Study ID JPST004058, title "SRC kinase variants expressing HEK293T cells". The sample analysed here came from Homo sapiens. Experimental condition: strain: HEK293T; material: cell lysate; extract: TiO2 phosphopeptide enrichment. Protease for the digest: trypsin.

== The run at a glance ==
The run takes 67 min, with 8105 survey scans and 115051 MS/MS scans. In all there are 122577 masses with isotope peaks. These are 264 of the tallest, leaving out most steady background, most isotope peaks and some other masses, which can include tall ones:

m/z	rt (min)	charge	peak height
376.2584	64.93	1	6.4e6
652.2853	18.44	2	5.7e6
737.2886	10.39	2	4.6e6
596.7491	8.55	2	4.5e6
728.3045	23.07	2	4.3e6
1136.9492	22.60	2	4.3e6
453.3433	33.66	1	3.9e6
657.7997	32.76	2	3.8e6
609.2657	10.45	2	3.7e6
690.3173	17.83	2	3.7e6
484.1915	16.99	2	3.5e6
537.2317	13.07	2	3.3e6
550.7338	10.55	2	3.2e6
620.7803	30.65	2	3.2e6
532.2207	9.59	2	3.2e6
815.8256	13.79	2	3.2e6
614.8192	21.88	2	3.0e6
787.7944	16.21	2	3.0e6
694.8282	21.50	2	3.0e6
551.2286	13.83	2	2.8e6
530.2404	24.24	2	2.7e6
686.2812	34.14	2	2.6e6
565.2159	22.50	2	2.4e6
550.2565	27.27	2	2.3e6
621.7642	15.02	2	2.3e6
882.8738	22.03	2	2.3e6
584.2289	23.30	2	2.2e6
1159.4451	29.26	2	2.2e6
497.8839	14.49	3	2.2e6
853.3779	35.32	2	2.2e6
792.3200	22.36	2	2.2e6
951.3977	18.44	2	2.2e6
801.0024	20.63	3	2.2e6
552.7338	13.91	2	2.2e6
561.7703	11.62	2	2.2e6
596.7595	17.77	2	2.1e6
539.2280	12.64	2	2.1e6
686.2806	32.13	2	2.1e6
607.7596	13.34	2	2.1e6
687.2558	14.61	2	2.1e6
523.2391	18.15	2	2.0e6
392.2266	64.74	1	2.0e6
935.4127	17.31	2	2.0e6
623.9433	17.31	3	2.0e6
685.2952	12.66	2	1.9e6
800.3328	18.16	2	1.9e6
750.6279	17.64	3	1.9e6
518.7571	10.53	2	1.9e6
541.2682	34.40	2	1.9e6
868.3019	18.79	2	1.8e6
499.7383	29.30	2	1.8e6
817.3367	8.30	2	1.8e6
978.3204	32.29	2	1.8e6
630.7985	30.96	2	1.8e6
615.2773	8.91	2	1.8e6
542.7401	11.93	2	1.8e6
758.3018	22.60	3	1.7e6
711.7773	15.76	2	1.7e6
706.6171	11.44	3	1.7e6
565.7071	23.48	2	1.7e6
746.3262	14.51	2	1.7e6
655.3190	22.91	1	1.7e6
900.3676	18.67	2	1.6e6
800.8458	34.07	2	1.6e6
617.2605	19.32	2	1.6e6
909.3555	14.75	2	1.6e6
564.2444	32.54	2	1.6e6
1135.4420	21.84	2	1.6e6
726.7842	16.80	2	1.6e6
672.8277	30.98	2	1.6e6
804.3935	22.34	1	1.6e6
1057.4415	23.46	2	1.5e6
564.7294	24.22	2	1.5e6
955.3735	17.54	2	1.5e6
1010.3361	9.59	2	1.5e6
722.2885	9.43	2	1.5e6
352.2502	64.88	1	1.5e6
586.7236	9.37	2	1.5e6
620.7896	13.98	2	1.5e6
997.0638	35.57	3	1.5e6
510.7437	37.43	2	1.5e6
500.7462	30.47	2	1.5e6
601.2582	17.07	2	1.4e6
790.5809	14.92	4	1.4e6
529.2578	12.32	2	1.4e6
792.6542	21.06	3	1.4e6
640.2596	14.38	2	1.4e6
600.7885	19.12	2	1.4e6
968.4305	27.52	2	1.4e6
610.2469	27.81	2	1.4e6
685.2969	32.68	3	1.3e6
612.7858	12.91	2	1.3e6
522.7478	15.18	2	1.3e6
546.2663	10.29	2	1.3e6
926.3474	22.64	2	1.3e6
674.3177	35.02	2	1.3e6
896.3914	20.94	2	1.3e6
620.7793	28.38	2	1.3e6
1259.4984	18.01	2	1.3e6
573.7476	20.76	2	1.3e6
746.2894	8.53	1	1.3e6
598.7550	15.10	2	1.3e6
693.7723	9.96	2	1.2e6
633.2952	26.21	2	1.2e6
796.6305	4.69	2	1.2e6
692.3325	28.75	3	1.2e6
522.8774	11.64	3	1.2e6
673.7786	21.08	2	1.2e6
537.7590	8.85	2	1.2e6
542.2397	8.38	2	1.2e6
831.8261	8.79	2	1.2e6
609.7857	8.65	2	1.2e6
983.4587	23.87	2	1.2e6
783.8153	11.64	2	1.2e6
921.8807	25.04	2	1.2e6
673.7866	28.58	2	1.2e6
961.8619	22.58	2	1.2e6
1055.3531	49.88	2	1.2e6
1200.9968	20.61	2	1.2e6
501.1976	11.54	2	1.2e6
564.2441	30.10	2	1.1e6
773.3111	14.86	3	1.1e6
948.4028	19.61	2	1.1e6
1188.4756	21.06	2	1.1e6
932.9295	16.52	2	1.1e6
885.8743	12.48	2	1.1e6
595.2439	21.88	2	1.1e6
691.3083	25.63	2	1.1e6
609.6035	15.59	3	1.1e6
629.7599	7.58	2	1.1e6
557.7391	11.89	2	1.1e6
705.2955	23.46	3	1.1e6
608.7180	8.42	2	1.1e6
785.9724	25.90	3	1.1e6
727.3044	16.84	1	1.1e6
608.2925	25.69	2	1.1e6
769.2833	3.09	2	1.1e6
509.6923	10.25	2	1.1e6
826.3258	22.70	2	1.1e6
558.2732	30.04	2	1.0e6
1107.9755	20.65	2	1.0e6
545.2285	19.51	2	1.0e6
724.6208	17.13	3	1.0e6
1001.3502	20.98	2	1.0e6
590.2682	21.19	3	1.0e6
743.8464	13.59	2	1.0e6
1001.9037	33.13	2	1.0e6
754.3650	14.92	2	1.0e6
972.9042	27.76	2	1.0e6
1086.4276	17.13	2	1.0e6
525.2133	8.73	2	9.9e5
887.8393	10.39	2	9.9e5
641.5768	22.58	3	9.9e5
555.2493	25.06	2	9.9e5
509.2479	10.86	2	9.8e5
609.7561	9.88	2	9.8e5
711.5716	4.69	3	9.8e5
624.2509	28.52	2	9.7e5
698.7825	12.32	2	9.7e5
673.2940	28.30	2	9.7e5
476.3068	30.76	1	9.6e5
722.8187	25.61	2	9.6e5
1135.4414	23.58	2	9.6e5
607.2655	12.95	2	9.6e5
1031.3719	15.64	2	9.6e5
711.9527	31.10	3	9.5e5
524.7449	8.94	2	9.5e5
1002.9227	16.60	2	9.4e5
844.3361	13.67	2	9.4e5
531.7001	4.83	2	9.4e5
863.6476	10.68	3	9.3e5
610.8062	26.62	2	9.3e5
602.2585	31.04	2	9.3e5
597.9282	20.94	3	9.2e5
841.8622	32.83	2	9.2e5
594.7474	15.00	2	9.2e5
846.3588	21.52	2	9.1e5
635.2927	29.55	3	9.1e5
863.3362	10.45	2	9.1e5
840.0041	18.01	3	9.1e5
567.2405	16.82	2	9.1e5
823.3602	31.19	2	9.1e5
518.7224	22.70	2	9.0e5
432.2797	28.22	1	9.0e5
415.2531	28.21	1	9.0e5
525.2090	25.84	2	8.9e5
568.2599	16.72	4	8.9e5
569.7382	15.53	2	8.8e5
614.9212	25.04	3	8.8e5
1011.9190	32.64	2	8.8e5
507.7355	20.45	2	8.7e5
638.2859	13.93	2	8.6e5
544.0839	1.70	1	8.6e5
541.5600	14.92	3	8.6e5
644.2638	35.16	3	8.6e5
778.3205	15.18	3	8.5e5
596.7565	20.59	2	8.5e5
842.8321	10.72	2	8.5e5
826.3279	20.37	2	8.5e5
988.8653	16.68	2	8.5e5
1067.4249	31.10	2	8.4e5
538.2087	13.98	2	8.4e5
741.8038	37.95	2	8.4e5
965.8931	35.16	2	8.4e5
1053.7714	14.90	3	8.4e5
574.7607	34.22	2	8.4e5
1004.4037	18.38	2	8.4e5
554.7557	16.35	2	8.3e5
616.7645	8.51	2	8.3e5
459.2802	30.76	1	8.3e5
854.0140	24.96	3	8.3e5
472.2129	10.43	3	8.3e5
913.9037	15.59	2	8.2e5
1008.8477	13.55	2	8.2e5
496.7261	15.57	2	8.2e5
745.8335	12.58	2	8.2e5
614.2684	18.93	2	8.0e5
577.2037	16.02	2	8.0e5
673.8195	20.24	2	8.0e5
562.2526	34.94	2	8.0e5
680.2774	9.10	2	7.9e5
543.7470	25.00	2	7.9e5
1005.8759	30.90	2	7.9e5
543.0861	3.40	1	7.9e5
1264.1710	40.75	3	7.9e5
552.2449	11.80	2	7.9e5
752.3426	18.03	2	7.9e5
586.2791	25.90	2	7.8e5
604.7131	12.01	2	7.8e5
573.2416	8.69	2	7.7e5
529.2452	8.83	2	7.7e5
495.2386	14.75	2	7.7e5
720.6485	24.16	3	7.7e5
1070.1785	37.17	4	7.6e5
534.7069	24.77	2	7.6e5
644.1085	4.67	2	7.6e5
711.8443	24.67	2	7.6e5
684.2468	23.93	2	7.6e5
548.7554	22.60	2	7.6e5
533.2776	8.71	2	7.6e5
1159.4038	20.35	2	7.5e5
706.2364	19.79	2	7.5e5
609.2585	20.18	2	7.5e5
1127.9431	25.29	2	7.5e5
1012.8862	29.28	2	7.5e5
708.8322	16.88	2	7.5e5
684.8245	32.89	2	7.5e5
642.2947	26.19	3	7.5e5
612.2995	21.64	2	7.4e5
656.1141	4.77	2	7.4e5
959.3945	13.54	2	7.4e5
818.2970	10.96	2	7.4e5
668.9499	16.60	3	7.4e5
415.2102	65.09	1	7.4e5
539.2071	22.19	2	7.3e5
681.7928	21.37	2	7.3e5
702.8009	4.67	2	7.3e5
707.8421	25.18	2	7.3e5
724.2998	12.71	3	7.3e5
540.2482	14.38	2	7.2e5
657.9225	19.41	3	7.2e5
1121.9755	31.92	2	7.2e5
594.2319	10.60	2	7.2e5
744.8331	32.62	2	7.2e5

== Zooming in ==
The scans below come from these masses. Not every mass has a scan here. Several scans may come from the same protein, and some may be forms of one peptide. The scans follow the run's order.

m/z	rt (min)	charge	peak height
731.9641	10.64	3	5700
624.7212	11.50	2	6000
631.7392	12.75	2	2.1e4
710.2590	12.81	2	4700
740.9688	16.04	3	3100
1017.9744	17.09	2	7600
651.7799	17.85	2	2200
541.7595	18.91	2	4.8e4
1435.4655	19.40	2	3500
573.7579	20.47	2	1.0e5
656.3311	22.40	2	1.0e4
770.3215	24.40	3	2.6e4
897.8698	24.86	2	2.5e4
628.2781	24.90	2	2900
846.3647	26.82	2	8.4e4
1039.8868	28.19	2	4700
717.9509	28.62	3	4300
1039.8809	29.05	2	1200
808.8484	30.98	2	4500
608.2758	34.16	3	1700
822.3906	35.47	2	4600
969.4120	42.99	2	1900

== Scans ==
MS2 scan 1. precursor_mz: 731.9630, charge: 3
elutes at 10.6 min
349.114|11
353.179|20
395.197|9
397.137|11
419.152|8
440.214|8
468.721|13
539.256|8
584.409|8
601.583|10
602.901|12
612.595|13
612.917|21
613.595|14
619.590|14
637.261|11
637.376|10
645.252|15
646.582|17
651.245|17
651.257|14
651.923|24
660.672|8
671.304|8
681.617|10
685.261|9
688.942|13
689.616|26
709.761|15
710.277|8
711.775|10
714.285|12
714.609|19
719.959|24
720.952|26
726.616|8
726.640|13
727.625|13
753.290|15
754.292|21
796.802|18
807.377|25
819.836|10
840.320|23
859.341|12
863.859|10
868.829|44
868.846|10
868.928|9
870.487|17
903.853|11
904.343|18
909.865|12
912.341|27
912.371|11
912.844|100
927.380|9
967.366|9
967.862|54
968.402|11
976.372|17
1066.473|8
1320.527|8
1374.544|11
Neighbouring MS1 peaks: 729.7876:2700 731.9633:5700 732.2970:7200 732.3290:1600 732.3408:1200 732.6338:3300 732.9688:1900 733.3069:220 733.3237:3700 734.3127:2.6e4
Sequence: EIQSGSSSS[+79.9663]DAEESSEDNKK [tentative] or EIQSGSSS[+79.9663]SDAEESSEDNKK [doubtful] or EIQSGSSSSDAEES[+79.9663]SEDNKK [doubtful] or EIQSGSSSSDAEESS[+79.9663]EDNKK [doubtful]
The peaks do not settle the modification site.
Peak annotations (best match): 353.179 b3-H2O | 395.197 y7-H2O++ | 440.214 b4-H2O | 468.721 y8++ | 671.304 b7-H2O | 688.942 y19+++ | 709.761 y12++ | 753.290 y13++ | 796.802 y14++ | 807.377 y7 | 819.836 y16-H3PO4++ | 840.320 y15++ | 868.829 y16++ | 912.341 y17++ | 927.380 y18-H3PO4++ | 967.366 y18-H2O++ | 967.862 y18-NH3++ | 976.372 y18++

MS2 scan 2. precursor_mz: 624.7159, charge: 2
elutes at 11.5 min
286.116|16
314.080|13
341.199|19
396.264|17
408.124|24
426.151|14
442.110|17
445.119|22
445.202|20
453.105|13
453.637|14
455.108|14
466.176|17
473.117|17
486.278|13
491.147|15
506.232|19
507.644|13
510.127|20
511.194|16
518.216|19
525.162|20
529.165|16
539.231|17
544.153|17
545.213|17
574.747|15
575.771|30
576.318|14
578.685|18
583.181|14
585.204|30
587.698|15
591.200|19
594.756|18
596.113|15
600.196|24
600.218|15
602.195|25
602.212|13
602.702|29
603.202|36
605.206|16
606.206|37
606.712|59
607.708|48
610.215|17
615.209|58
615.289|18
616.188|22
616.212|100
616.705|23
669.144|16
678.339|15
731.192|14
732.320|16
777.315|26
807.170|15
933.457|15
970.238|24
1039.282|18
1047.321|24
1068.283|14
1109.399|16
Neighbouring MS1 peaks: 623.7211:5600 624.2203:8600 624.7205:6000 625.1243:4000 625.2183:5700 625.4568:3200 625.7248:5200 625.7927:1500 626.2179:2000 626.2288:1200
Sequence: not identified

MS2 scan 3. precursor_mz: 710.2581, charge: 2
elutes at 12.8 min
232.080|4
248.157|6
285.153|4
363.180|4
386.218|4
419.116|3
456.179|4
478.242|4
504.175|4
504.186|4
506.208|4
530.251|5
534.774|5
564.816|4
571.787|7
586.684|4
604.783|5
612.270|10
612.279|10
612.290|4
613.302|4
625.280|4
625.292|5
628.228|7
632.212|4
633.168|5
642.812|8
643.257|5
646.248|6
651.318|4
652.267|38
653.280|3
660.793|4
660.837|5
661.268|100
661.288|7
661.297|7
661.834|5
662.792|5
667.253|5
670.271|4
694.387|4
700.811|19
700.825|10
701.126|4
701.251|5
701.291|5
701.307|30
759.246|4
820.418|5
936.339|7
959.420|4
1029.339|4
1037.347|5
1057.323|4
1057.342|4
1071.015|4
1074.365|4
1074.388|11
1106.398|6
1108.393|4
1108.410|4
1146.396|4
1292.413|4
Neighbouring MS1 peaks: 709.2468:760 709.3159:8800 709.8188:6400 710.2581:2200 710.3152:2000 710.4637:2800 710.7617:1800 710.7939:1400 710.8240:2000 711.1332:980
Sequence: KSS[+79.9663]TSGS[+79.9663]DFDTK [tentative] or KSST[+79.9663]SGS[+79.9663]DFDTK [doubtful] or KS[+79.9663]STSGS[+79.9663]DFDTK [doubtful] or KSSTS[+79.9663]GS[+79.9663]DFDTK [doubtful]
The peaks do not settle the modification site.
Peak annotations (best match): 248.157 y2 | 285.153 b3-H3PO4 | 530.251 b6-H3PO4 | 586.684 b10++ | 625.280 y5 | 628.228 b6 | 661.268 p-H3PO4++ | 701.251 p-H2O++ | 936.339 y8 | 1057.323 b9 | 1074.388 b10-H3PO4 | 1106.398 y10-H3PO4

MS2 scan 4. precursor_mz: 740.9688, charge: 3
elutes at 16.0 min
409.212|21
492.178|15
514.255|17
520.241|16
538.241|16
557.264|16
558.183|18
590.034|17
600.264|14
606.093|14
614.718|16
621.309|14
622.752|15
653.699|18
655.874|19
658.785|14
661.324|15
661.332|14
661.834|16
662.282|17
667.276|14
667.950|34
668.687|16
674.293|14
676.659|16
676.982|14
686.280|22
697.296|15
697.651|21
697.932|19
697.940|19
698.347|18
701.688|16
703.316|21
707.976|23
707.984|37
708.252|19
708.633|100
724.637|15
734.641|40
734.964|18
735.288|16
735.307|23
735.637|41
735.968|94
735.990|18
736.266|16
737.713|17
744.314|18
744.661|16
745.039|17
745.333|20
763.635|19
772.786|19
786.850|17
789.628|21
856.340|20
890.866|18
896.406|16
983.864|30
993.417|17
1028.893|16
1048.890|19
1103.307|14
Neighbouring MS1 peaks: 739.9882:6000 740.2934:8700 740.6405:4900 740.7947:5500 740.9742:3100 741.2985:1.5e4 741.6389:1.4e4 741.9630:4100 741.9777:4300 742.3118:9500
Sequence: MS[+79.9663]HSSSSDTDINEIHTNHK at M+1 [doubtful] or MSHS[+79.9663]SSSDTDINEIHTNHK at M+1 [doubtful] or MSHSS[+79.9663]SSDTDINEIHTNHK at M+1 [doubtful]
The peaks do not settle the modification site.
Peak annotations (best match): 614.718 b11++ | 622.752 b12-H3PO4++ | 661.332 y11++ | 661.834 y11++ isotope | 707.976 p-H3PO4+++ | 734.641 p-H2O+++ | 734.964 p-NH3+++ | 736.266 b13++ | 1028.893 b18-NH3++

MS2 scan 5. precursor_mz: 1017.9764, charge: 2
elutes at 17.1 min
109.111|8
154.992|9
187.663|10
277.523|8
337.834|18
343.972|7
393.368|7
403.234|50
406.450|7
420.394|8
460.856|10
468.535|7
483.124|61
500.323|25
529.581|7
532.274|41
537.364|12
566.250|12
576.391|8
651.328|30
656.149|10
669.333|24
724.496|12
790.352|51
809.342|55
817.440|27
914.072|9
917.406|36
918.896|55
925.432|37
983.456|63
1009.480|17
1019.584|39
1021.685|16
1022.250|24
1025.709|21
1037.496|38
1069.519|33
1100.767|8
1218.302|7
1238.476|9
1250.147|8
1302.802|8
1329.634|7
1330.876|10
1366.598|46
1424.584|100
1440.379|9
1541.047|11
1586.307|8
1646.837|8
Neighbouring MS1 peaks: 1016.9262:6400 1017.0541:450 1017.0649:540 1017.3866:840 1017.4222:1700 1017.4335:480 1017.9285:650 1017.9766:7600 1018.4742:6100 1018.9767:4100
Sequence: ALQAQVQY[+79.9663]QQQHEQQK [fairly confident]
Peak annotations: 403.234 y3 | 532.274 y4 | 651.328 y5-H2O | 669.333 y5 | 917.406 y14-NH3++ | 925.432 y7 | 1009.480 p-NH3++ | 1366.598 b11 | 1424.584 y10

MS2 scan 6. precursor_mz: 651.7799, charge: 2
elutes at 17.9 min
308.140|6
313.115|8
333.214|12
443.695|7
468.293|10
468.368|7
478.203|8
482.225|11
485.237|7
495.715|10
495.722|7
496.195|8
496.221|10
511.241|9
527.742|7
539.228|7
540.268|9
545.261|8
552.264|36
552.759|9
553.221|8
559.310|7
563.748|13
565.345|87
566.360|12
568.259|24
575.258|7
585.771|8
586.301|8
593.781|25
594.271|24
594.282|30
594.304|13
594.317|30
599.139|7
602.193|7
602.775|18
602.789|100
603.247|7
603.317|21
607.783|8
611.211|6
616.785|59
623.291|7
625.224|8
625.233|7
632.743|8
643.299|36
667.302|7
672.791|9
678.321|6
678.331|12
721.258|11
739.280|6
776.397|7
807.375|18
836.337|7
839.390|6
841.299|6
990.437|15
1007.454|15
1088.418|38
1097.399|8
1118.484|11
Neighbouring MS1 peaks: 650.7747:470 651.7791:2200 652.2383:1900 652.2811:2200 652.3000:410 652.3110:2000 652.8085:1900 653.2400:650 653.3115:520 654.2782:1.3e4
Sequence: TLS[+79.9663]NESEESVK [confident]
Peak annotations: 333.214 y3 | 495.722 y9-H3PO4++ | 552.264 y10-H3PO4++ | 602.789 p-H3PO4++ | 625.224 b5 | 678.331 y6 | 807.375 y7 | 841.299 b7 | 990.437 y9-H3PO4 | 1088.418 y9

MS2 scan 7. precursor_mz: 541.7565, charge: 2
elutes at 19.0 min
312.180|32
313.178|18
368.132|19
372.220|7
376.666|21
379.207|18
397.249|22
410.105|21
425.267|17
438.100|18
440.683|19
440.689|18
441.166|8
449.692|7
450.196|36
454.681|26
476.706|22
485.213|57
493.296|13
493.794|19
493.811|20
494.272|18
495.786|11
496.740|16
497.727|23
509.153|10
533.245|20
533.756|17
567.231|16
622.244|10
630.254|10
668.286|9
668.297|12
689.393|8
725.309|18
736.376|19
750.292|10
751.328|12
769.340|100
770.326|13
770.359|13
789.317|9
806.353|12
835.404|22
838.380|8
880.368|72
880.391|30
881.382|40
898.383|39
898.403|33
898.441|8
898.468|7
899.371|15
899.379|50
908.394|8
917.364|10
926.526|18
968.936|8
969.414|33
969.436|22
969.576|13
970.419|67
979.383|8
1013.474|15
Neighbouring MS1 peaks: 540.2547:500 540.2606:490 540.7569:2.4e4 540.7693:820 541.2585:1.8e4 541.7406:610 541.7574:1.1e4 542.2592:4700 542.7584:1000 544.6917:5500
Sequence: LAETY[+79.9663]LHR [confident]
Peak annotations: 312.180 y2 | 376.666 y5-NH3++ | 425.267 y3 | 440.689 y6-H2O++ | 449.692 y6++ | 476.706 y7-NH3++ | 485.213 y7++ | 533.245 p-NH3++ | 668.297 y4 | 751.328 y5-H2O | 769.340 y5 | 880.368 y6-H2O | 898.383 y6 | 908.394 b7 | 969.414 y7

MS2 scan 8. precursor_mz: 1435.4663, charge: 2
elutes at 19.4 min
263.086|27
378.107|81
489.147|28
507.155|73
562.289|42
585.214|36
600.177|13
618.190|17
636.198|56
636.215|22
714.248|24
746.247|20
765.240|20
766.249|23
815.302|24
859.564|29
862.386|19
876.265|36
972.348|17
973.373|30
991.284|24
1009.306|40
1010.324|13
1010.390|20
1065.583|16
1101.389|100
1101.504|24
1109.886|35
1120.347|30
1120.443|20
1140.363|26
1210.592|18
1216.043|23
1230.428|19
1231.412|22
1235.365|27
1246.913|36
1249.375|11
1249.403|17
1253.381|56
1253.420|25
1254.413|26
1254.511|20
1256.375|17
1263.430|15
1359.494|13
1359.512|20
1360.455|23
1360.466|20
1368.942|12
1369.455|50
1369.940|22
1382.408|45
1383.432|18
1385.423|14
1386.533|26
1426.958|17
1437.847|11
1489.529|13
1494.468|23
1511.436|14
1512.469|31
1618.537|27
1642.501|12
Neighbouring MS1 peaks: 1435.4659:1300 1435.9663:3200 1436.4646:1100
Sequence: NEPEDEEEEEEEEDEDEEEEDED [confident]
Peak annotations: 263.086 y2 | 489.147 y4-H2O | 507.155 y4 | 585.214 b5 | 618.190 y5-H2O | 636.198 y5 | 714.248 b6 | 765.240 y6 | 876.265 y7-H2O | 972.348 b8 | 991.284 y8-H2O | 1009.306 y8 | 1101.389 b9 | 1120.347 y9-H2O | 1230.428 b10 | 1235.365 y10-H2O | 1253.381 y10 | 1359.494 b11 | 1382.408 y11 | 1426.958 p-NH3++

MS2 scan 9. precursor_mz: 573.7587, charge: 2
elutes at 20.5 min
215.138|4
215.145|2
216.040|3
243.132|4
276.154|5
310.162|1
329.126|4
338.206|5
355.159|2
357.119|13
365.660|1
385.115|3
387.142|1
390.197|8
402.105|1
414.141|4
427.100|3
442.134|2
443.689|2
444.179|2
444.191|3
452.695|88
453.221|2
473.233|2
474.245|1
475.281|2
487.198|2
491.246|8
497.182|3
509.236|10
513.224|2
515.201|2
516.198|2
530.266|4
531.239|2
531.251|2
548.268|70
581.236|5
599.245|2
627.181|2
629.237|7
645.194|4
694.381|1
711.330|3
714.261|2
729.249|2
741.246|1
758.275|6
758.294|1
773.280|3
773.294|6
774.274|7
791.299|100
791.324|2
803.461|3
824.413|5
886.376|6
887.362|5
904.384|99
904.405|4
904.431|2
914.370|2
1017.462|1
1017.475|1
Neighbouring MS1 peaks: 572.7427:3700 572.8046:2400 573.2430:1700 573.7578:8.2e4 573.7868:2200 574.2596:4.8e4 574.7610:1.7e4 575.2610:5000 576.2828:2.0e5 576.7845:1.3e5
Sequence: EILY[+79.9663]GTNEK [confident]
Peak annotations: 215.138 a2 | 243.132 b2 | 276.154 y2 | 329.126 int LY[+79.9663]-CO | 338.206 b3-H2O | 357.119 int LY[+79.9663] | 387.142 y6-H2O++ | 390.197 y3 | 402.105 int Y[+79.9663]GT | 414.141 int LY[+79.9663]G | 443.689 y7-H2O++ | 444.179 y7-NH3++ | 452.695 y7++ | 473.233 y4-H2O | 491.246 y4 | 509.236 y8++ | 530.266 y5-H2O | 531.239 y5-NH3 | 548.268 y5 | 581.236 b4-H2O | 599.245 b4 | 773.280 y6-H2O | 774.274 y6-NH3 | 791.299 y6 | 886.376 y7-H2O | 887.362 y7-NH3 | 904.384 y7 | 1017.462 y8

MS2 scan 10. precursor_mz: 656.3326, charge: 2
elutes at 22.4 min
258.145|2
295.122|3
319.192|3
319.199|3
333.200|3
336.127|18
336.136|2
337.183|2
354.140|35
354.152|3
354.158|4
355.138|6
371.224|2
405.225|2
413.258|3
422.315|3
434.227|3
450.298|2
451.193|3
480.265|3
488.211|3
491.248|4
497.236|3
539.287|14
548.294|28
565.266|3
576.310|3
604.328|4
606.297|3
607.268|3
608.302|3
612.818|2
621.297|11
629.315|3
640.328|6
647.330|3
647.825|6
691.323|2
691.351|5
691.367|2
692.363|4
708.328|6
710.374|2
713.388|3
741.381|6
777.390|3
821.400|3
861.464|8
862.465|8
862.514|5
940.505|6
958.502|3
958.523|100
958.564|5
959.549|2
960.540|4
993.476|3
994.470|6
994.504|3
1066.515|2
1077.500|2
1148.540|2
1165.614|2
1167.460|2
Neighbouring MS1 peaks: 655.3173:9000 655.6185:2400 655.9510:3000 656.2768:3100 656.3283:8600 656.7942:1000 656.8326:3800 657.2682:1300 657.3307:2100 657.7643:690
Sequence: SEHPGLSIGDTAK [confident]
Peak annotations: 258.145 int GLS | 319.199 y3 | 336.127 b3-H2O | 337.183 y7-H2O++ | 354.140 b3 | 405.225 int HPGL | 434.227 y4 | 451.193 b4 | 491.248 y5 | 497.236 b10++ | 539.287 y11-H2O++ | 548.294 y11++ | 604.328 y6 | 612.818 y12++ | 621.297 b6 | 647.330 p-H2O++ | 647.825 p-NH3++ | 691.367 y7 | 708.328 b7 | 821.400 b8 | 861.464 y9 | 862.465 y9 isotope | 940.505 y10-H2O | 958.523 y10 | 993.476 b10

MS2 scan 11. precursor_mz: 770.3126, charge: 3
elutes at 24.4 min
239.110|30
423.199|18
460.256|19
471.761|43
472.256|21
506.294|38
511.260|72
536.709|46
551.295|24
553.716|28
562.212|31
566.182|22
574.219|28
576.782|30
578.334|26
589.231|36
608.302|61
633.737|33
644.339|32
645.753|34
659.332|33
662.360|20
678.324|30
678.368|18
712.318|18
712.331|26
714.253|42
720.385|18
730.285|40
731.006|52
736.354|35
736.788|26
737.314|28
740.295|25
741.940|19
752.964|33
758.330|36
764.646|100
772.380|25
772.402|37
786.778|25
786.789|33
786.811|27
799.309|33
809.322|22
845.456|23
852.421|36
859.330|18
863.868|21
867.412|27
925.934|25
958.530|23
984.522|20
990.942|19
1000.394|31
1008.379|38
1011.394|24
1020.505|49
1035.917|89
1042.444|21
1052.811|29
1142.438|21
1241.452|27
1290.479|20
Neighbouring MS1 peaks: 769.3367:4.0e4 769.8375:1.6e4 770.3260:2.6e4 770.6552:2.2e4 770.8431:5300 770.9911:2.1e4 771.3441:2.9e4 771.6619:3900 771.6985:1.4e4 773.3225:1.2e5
Sequence: THSEEKPY[+79.9663]TC[+57.0215]EEC[+57.0215]GNIFK [fairly confident]
Peak annotations: 239.110 b2 | 578.334 y5 | 712.331 b6 | 764.646 p-NH3+++ | 799.309 y12++ | 867.412 y7 | 1008.379 b16++ | 1035.917 y16++

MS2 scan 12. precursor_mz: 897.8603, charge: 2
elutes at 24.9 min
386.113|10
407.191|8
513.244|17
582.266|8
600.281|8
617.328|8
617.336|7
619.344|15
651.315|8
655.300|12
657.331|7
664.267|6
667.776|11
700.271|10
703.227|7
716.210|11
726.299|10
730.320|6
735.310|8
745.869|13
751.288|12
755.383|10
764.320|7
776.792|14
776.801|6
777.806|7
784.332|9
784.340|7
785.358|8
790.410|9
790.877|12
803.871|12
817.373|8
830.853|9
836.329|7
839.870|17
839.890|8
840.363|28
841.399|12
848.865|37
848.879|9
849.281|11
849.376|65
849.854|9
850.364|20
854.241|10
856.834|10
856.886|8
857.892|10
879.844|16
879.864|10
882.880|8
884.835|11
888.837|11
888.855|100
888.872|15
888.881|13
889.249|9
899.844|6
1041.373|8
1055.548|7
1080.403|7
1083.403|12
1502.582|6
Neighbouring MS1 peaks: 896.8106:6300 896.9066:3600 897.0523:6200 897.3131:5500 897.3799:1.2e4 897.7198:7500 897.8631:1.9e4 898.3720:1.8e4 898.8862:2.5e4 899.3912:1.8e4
Sequence: EIKC[+57.0215]S[+79.9663]PSES[+79.9663]PLMEK [tentative] or EIKC[+57.0215]SPS[+79.9663]ES[+79.9663]PLMEK [doubtful]
The peaks do not settle the modification site.
Peak annotations (best match): 407.191 y3 | 513.244 b4-H2O | 600.281 b5-H3PO4 | 617.336 y5 | 751.288 b12-H2O++ | 776.792 y12++ | 784.332 y6 | 784.340 y13-H3PO4++ | 848.865 p-H3PO4++ | 888.855 p-H2O++ | 1080.403 b9-H3PO4

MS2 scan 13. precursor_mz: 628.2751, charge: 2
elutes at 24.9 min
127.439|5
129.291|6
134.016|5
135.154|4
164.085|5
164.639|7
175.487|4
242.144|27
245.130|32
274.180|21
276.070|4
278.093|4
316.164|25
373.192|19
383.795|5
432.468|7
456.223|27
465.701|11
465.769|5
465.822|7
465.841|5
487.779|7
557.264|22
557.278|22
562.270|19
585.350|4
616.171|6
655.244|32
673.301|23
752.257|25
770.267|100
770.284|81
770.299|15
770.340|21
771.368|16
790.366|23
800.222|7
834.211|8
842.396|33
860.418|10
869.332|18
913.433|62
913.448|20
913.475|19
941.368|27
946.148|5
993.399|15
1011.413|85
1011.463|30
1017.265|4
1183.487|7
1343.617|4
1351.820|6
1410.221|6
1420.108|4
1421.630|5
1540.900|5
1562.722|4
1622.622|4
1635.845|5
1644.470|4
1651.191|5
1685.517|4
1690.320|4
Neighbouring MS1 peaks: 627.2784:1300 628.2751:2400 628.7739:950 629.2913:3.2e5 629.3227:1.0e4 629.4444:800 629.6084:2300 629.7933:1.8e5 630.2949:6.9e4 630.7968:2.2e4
Sequence: MIAAVDTDS[+79.9663]PR [confident]
Peak annotations: 245.130 b2 | 316.164 b3 | 456.223 y4-H3PO4 | 557.264 y5-H3PO4 | 655.244 y5 | 752.257 y6-H2O | 770.267 y6 | 771.368 y7-H3PO4 | 842.396 y8-H3PO4 | 869.332 y7 | 913.433 y9-H3PO4 | 993.399 y9-H2O | 1011.413 y9

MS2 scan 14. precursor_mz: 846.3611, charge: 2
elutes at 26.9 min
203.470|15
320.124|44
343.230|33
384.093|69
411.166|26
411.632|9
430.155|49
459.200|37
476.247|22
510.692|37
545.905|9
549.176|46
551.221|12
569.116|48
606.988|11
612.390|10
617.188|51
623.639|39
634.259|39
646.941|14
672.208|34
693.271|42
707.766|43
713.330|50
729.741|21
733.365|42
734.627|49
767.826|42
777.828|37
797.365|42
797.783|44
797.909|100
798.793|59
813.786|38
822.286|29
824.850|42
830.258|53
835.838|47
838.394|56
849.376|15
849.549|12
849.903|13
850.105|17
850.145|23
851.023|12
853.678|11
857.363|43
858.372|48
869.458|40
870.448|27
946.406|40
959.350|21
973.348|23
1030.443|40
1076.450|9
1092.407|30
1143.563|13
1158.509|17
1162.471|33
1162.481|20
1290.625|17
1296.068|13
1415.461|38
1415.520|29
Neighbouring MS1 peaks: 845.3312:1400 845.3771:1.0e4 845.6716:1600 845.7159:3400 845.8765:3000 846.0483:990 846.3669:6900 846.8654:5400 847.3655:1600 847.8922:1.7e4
Sequence: ASY[+79.9663]FIC[+57.0215]HDQETIK [fairly confident]
Peak annotations: 343.230 y3-H2O | 384.093 b3-H2O | 549.176 b4 | 707.766 b11-H2O++ | 733.365 y6 | 797.365 p-H3PO4++ | 822.286 b6 | 870.448 y7 | 959.350 b7 | 1030.443 y8 | 1143.563 y9 | 1290.625 y10 | 1415.520 b11-NH3

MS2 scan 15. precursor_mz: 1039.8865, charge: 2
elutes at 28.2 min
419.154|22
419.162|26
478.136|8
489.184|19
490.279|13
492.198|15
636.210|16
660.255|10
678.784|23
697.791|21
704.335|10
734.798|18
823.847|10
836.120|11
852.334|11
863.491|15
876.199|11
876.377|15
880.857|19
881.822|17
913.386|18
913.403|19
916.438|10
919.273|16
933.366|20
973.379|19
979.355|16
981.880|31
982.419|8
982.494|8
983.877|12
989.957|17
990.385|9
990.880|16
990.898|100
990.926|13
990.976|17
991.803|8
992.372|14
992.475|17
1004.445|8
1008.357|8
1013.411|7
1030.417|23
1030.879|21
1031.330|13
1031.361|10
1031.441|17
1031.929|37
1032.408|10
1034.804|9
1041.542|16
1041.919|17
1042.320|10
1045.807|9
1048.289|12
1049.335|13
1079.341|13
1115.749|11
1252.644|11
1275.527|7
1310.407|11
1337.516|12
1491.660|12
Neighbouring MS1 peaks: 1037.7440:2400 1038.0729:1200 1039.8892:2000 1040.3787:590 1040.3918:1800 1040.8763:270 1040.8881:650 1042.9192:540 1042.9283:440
Sequence: MADTS[+79.9663]SMDEDFESDYKK [tentative] or MADTSS[+79.9663]MDEDFESDYKK [tentative] or MADT[+79.9663]SSMDEDFESDYKK [doubtful]
The peaks do not settle the modification site.
Peak annotations (best match): 419.162 b4 | 916.438 y7 | 919.273 b8 | 990.898 p-H3PO4++ | 1030.879 p-H2O++ | 1031.361 p-NH3++ | 1048.289 b9 | 1275.527 y10 | 1310.407 b11

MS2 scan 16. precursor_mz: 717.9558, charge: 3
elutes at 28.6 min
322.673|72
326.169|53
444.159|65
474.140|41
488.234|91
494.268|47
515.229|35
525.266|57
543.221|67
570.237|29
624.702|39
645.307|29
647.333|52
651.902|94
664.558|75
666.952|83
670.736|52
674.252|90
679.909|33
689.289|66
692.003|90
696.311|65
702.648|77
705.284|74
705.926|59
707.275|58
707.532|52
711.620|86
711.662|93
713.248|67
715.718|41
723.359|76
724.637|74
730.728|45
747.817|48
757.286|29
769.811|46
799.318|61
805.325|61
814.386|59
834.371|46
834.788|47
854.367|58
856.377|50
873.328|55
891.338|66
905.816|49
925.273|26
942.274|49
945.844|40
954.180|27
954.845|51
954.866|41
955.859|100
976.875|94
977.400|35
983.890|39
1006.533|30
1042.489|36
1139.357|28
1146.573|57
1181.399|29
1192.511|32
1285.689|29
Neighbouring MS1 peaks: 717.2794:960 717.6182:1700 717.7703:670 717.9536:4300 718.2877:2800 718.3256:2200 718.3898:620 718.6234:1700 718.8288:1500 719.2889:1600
Sequence: SLY[+79.9663]VAEY[+79.9663]HSEPVEDEKP [fairly confident]
Peak annotations: 488.234 y4 | 515.229 a4 | 543.221 b4 | 570.237 y14+++ | 705.284 y11++ | 769.811 y12++ | 805.325 y13++ | 945.844 b15-H2O++ | 954.845 b15++

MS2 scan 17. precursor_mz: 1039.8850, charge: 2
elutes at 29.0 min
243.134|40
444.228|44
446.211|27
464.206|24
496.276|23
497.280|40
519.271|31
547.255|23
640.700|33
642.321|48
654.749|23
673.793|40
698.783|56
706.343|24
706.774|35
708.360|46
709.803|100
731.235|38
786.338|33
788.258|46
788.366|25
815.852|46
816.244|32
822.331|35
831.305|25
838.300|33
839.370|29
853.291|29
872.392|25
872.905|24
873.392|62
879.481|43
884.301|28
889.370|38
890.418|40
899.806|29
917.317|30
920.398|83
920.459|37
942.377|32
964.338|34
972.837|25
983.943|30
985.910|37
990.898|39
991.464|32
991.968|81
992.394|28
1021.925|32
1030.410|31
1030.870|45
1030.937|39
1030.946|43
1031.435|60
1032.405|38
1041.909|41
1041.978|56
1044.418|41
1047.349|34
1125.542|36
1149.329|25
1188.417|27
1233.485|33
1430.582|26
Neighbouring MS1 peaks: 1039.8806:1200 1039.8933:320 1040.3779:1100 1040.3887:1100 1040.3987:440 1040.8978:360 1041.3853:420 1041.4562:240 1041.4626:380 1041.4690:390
Sequence: KMADTSS[+79.9663]MDEDFESDYK [doubtful] or KMADTS[+79.9663]SMDEDFESDYK [doubtful] or KMADTSSMDEDFESDY[+79.9663]K [doubtful]
The peaks do not settle the modification site.
Peak annotations (best match): 446.211 b4 | 547.255 b5 | 990.898 p-H3PO4++ | 1030.870 p-H2O++ | 1032.405 y8 | 1047.349 b9

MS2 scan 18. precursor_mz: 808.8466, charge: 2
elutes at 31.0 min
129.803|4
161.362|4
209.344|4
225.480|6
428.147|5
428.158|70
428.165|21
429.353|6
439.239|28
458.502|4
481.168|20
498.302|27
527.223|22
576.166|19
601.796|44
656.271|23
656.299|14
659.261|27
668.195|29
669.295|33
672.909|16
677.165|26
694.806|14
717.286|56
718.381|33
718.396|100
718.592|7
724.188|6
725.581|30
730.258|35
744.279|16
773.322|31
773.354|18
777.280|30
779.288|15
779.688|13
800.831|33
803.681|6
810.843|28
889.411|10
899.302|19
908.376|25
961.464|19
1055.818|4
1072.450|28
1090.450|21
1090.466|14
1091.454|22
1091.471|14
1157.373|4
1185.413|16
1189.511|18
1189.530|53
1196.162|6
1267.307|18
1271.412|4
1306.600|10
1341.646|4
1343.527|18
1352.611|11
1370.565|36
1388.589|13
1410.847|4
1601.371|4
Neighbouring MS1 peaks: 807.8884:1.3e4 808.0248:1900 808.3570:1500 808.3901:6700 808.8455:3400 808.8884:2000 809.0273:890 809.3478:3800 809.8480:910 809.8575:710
Sequence: AIY[+79.9663]VEY[+79.9663]GYHITK [confident]
Peak annotations: 428.158 b3 | 498.302 y4 | 527.223 b4 | 656.271 b5 | 718.381 y6 | 773.322 y11++ | 899.302 b6 | 1072.450 y8-H2O | 1090.466 y8 | 1091.471 y8 isotope | 1189.530 y9

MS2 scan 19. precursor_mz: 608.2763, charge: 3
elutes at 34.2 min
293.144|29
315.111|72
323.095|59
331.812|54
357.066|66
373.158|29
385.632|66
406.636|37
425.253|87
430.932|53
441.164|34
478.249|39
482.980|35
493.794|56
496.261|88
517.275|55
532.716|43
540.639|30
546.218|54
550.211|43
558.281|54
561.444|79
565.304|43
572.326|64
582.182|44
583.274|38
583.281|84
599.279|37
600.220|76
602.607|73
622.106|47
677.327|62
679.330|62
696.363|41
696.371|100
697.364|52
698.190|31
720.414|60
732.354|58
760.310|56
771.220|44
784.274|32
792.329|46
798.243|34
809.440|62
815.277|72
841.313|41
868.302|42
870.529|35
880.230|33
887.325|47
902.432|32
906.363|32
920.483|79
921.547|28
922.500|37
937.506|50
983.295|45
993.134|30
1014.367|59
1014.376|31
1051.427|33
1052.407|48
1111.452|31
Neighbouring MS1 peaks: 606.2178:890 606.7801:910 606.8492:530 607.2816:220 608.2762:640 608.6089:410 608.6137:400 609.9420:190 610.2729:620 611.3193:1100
Sequence: VY[+79.9663]WDNGAQIISPHDK [fairly confident]
Peak annotations: 315.111 a2 | 478.249 y4-H2O | 496.261 y4 | 583.281 y5 | 602.607 p-NH3+++ | 679.330 y6-NH3 | 696.371 y6 | 732.354 y13-NH3++ | 798.243 b6-NH3 | 809.440 y7 | 815.277 b6 | 868.302 b7-H2O | 920.483 y8-NH3 | 937.506 y8 | 1014.376 b8

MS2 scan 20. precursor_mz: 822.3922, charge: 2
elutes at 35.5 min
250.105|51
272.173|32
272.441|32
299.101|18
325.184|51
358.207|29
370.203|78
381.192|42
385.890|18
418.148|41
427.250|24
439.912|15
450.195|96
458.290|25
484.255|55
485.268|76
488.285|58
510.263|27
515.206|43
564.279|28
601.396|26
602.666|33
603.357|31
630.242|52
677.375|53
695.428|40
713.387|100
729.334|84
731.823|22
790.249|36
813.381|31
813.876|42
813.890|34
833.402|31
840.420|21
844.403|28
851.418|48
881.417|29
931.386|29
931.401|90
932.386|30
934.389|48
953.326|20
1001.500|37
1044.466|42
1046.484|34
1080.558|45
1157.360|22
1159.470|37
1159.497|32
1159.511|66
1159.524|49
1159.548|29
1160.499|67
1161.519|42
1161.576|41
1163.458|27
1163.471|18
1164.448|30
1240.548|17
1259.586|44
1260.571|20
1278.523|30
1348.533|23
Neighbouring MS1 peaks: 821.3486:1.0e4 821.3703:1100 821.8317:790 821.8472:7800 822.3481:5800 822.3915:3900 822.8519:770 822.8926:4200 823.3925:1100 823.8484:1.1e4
Sequence: TGQVVDISDTIY[+79.9663]PR [fairly confident]
Peak annotations: 272.173 y2 | 485.268 b5 | 515.206 y3 | 713.387 b7 | 729.334 y5 | 813.381 p-H2O++ | 813.876 p-NH3++ | 931.386 y7 | 932.386 y7 isotope | 1044.466 y8 | 1159.497 y9 | 1240.548 y10-H2O

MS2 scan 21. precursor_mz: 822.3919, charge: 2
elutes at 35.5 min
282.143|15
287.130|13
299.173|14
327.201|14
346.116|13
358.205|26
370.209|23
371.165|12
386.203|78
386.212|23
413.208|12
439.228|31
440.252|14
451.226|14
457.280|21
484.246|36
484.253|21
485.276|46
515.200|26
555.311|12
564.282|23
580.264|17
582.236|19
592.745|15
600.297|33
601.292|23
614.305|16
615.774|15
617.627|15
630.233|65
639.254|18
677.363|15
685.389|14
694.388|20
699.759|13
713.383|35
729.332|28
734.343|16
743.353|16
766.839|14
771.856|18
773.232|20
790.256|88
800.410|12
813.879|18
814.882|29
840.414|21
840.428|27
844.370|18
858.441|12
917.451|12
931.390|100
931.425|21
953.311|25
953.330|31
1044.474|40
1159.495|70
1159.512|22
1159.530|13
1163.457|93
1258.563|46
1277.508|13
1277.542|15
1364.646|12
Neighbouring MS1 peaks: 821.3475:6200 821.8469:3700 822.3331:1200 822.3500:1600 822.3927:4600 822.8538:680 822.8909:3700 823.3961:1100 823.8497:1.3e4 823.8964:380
Same precursor as scan 20 and at about the same time. Recurring here: that scan's b5, b7, y3, y5, y7, y8 and y9.
Sequence: TGQVVDISDTIY[+79.9663]PR [confident]
Peak annotations: 287.130 b3 | 327.201 int QVV | 358.205 a4 | 386.203 b4 | 485.276 b5 | 515.200 y3 | 580.264 y9++ | 600.297 b6 | 685.389 a7 | 713.383 b7 | 729.332 y5 | 734.343 y12-H2O++ | 743.353 y12++ | 771.856 y13++ | 800.410 b8 | 813.879 p-NH3++ | 844.370 y6 | 931.390 y7 | 1044.474 y8 | 1159.495 y9 | 1258.563 y10

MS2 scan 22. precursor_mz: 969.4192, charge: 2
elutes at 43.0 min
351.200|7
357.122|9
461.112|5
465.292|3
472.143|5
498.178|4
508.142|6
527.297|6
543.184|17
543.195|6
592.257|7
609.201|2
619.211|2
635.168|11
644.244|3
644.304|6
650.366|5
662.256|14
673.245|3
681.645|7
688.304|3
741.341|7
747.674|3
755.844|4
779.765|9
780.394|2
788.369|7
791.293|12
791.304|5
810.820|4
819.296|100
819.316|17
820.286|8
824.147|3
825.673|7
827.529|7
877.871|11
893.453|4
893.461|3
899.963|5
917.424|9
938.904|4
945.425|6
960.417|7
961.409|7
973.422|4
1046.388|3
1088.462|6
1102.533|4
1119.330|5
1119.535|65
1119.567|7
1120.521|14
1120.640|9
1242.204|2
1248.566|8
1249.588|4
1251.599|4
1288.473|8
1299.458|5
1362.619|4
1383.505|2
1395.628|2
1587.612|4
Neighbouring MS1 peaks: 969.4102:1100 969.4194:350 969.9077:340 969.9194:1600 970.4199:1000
Sequence: ALY[+79.9663]DFEPENEGELGFK [fairly confident]
Peak annotations: 351.200 y3 | 357.122 int LY[+79.9663] | 543.184 b4 | 619.211 int LY[+79.9663]DF | 755.844 y13++ | 791.304 a6 | 819.296 b6 | 893.453 y8 | 960.417 p-H2O++ | 1119.535 y10 | 1248.566 y11 | 1288.473 b10 | 1395.628 y12 | 1587.612 b13

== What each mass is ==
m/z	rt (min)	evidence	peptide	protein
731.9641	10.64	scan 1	EIQSGSSSS[+79.9663]DAEESSEDNKK (site uncertain)	ATRX
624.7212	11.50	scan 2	unknown	-
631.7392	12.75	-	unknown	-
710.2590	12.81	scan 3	KSS[+79.9663]TSGS[+79.9663]DFDTK (site uncertain)	ATRX
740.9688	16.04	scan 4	MS[+79.9663]HSSSSDTDINEIHTNHK at M+1 (only a guess)	ATRX, if the peptide is right
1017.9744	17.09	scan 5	ALQAQVQY[+79.9663]QQQHEQQK	SASS6
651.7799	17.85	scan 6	TLS[+79.9663]NESEESVK	KDM2B
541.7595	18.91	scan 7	LAETY[+79.9663]LHR	DDX6
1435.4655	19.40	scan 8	NEPEDEEEEEEEEDEDEEEEDED	HMGB2
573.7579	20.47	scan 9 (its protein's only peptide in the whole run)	EILY[+79.9663]GTNEK	CAB39 (rests on one peptide)
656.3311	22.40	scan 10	SEHPGLSIGDTAK	HMGB2
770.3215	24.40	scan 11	THSEEKPY[+79.9663]TC[+57.0215]EEC[+57.0215]GNIFK	ZNF195
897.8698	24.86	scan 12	EIKC[+57.0215]S[+79.9663]PSES[+79.9663]PLMEK (site uncertain)	SLC20A1
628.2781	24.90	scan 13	MIAAVDTDS[+79.9663]PR	BAX
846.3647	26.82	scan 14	ASY[+79.9663]FIC[+57.0215]HDQETIK	PGM2
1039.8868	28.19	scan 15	MADTS[+79.9663]SMDEDFESDYKK (site uncertain)	USP32
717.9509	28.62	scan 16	SLY[+79.9663]VAEY[+79.9663]HSEPVEDEKP	DDX6
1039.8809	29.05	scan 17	KMADTSS[+79.9663]MDEDFESDYK (only a guess)	USP32, if the peptide is right
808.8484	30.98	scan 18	AIY[+79.9663]VEY[+79.9663]GYHITK	PGM2
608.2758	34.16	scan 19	VY[+79.9663]WDNGAQIISPHDK	PGM2
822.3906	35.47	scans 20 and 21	TGQVVDISDTIY[+79.9663]PR	XIAP
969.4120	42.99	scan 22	ALY[+79.9663]DFEPENEGELGFK	SH3GL2

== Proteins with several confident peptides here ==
- Scans 1 and 3: 2 peptides of Transcriptional regulator ATRX (ATRX, P46100). These scans cover residues 782-793 and 1148-1167 of its 2492 residues. Scan 4 may belong here too.
- Scans 7 and 16: 2 peptides of Probable ATP-dependent RNA helicase DDX6 (DDX6, P26196). These scans cover residues 414-421 and 467-483 of its 483 residues.
- Scans 8 and 10: 2 peptides of High mobility group protein B2 (HMGB2, P26583). These scans cover residues 115-127 and 185-207 of its 209 residues.
- Scans 14, 18 and 19: 3 peptides of Phosphopentomutase (PGM2, Q96G03). These scans cover residues 176-190 and 467-491 of its 612 residues.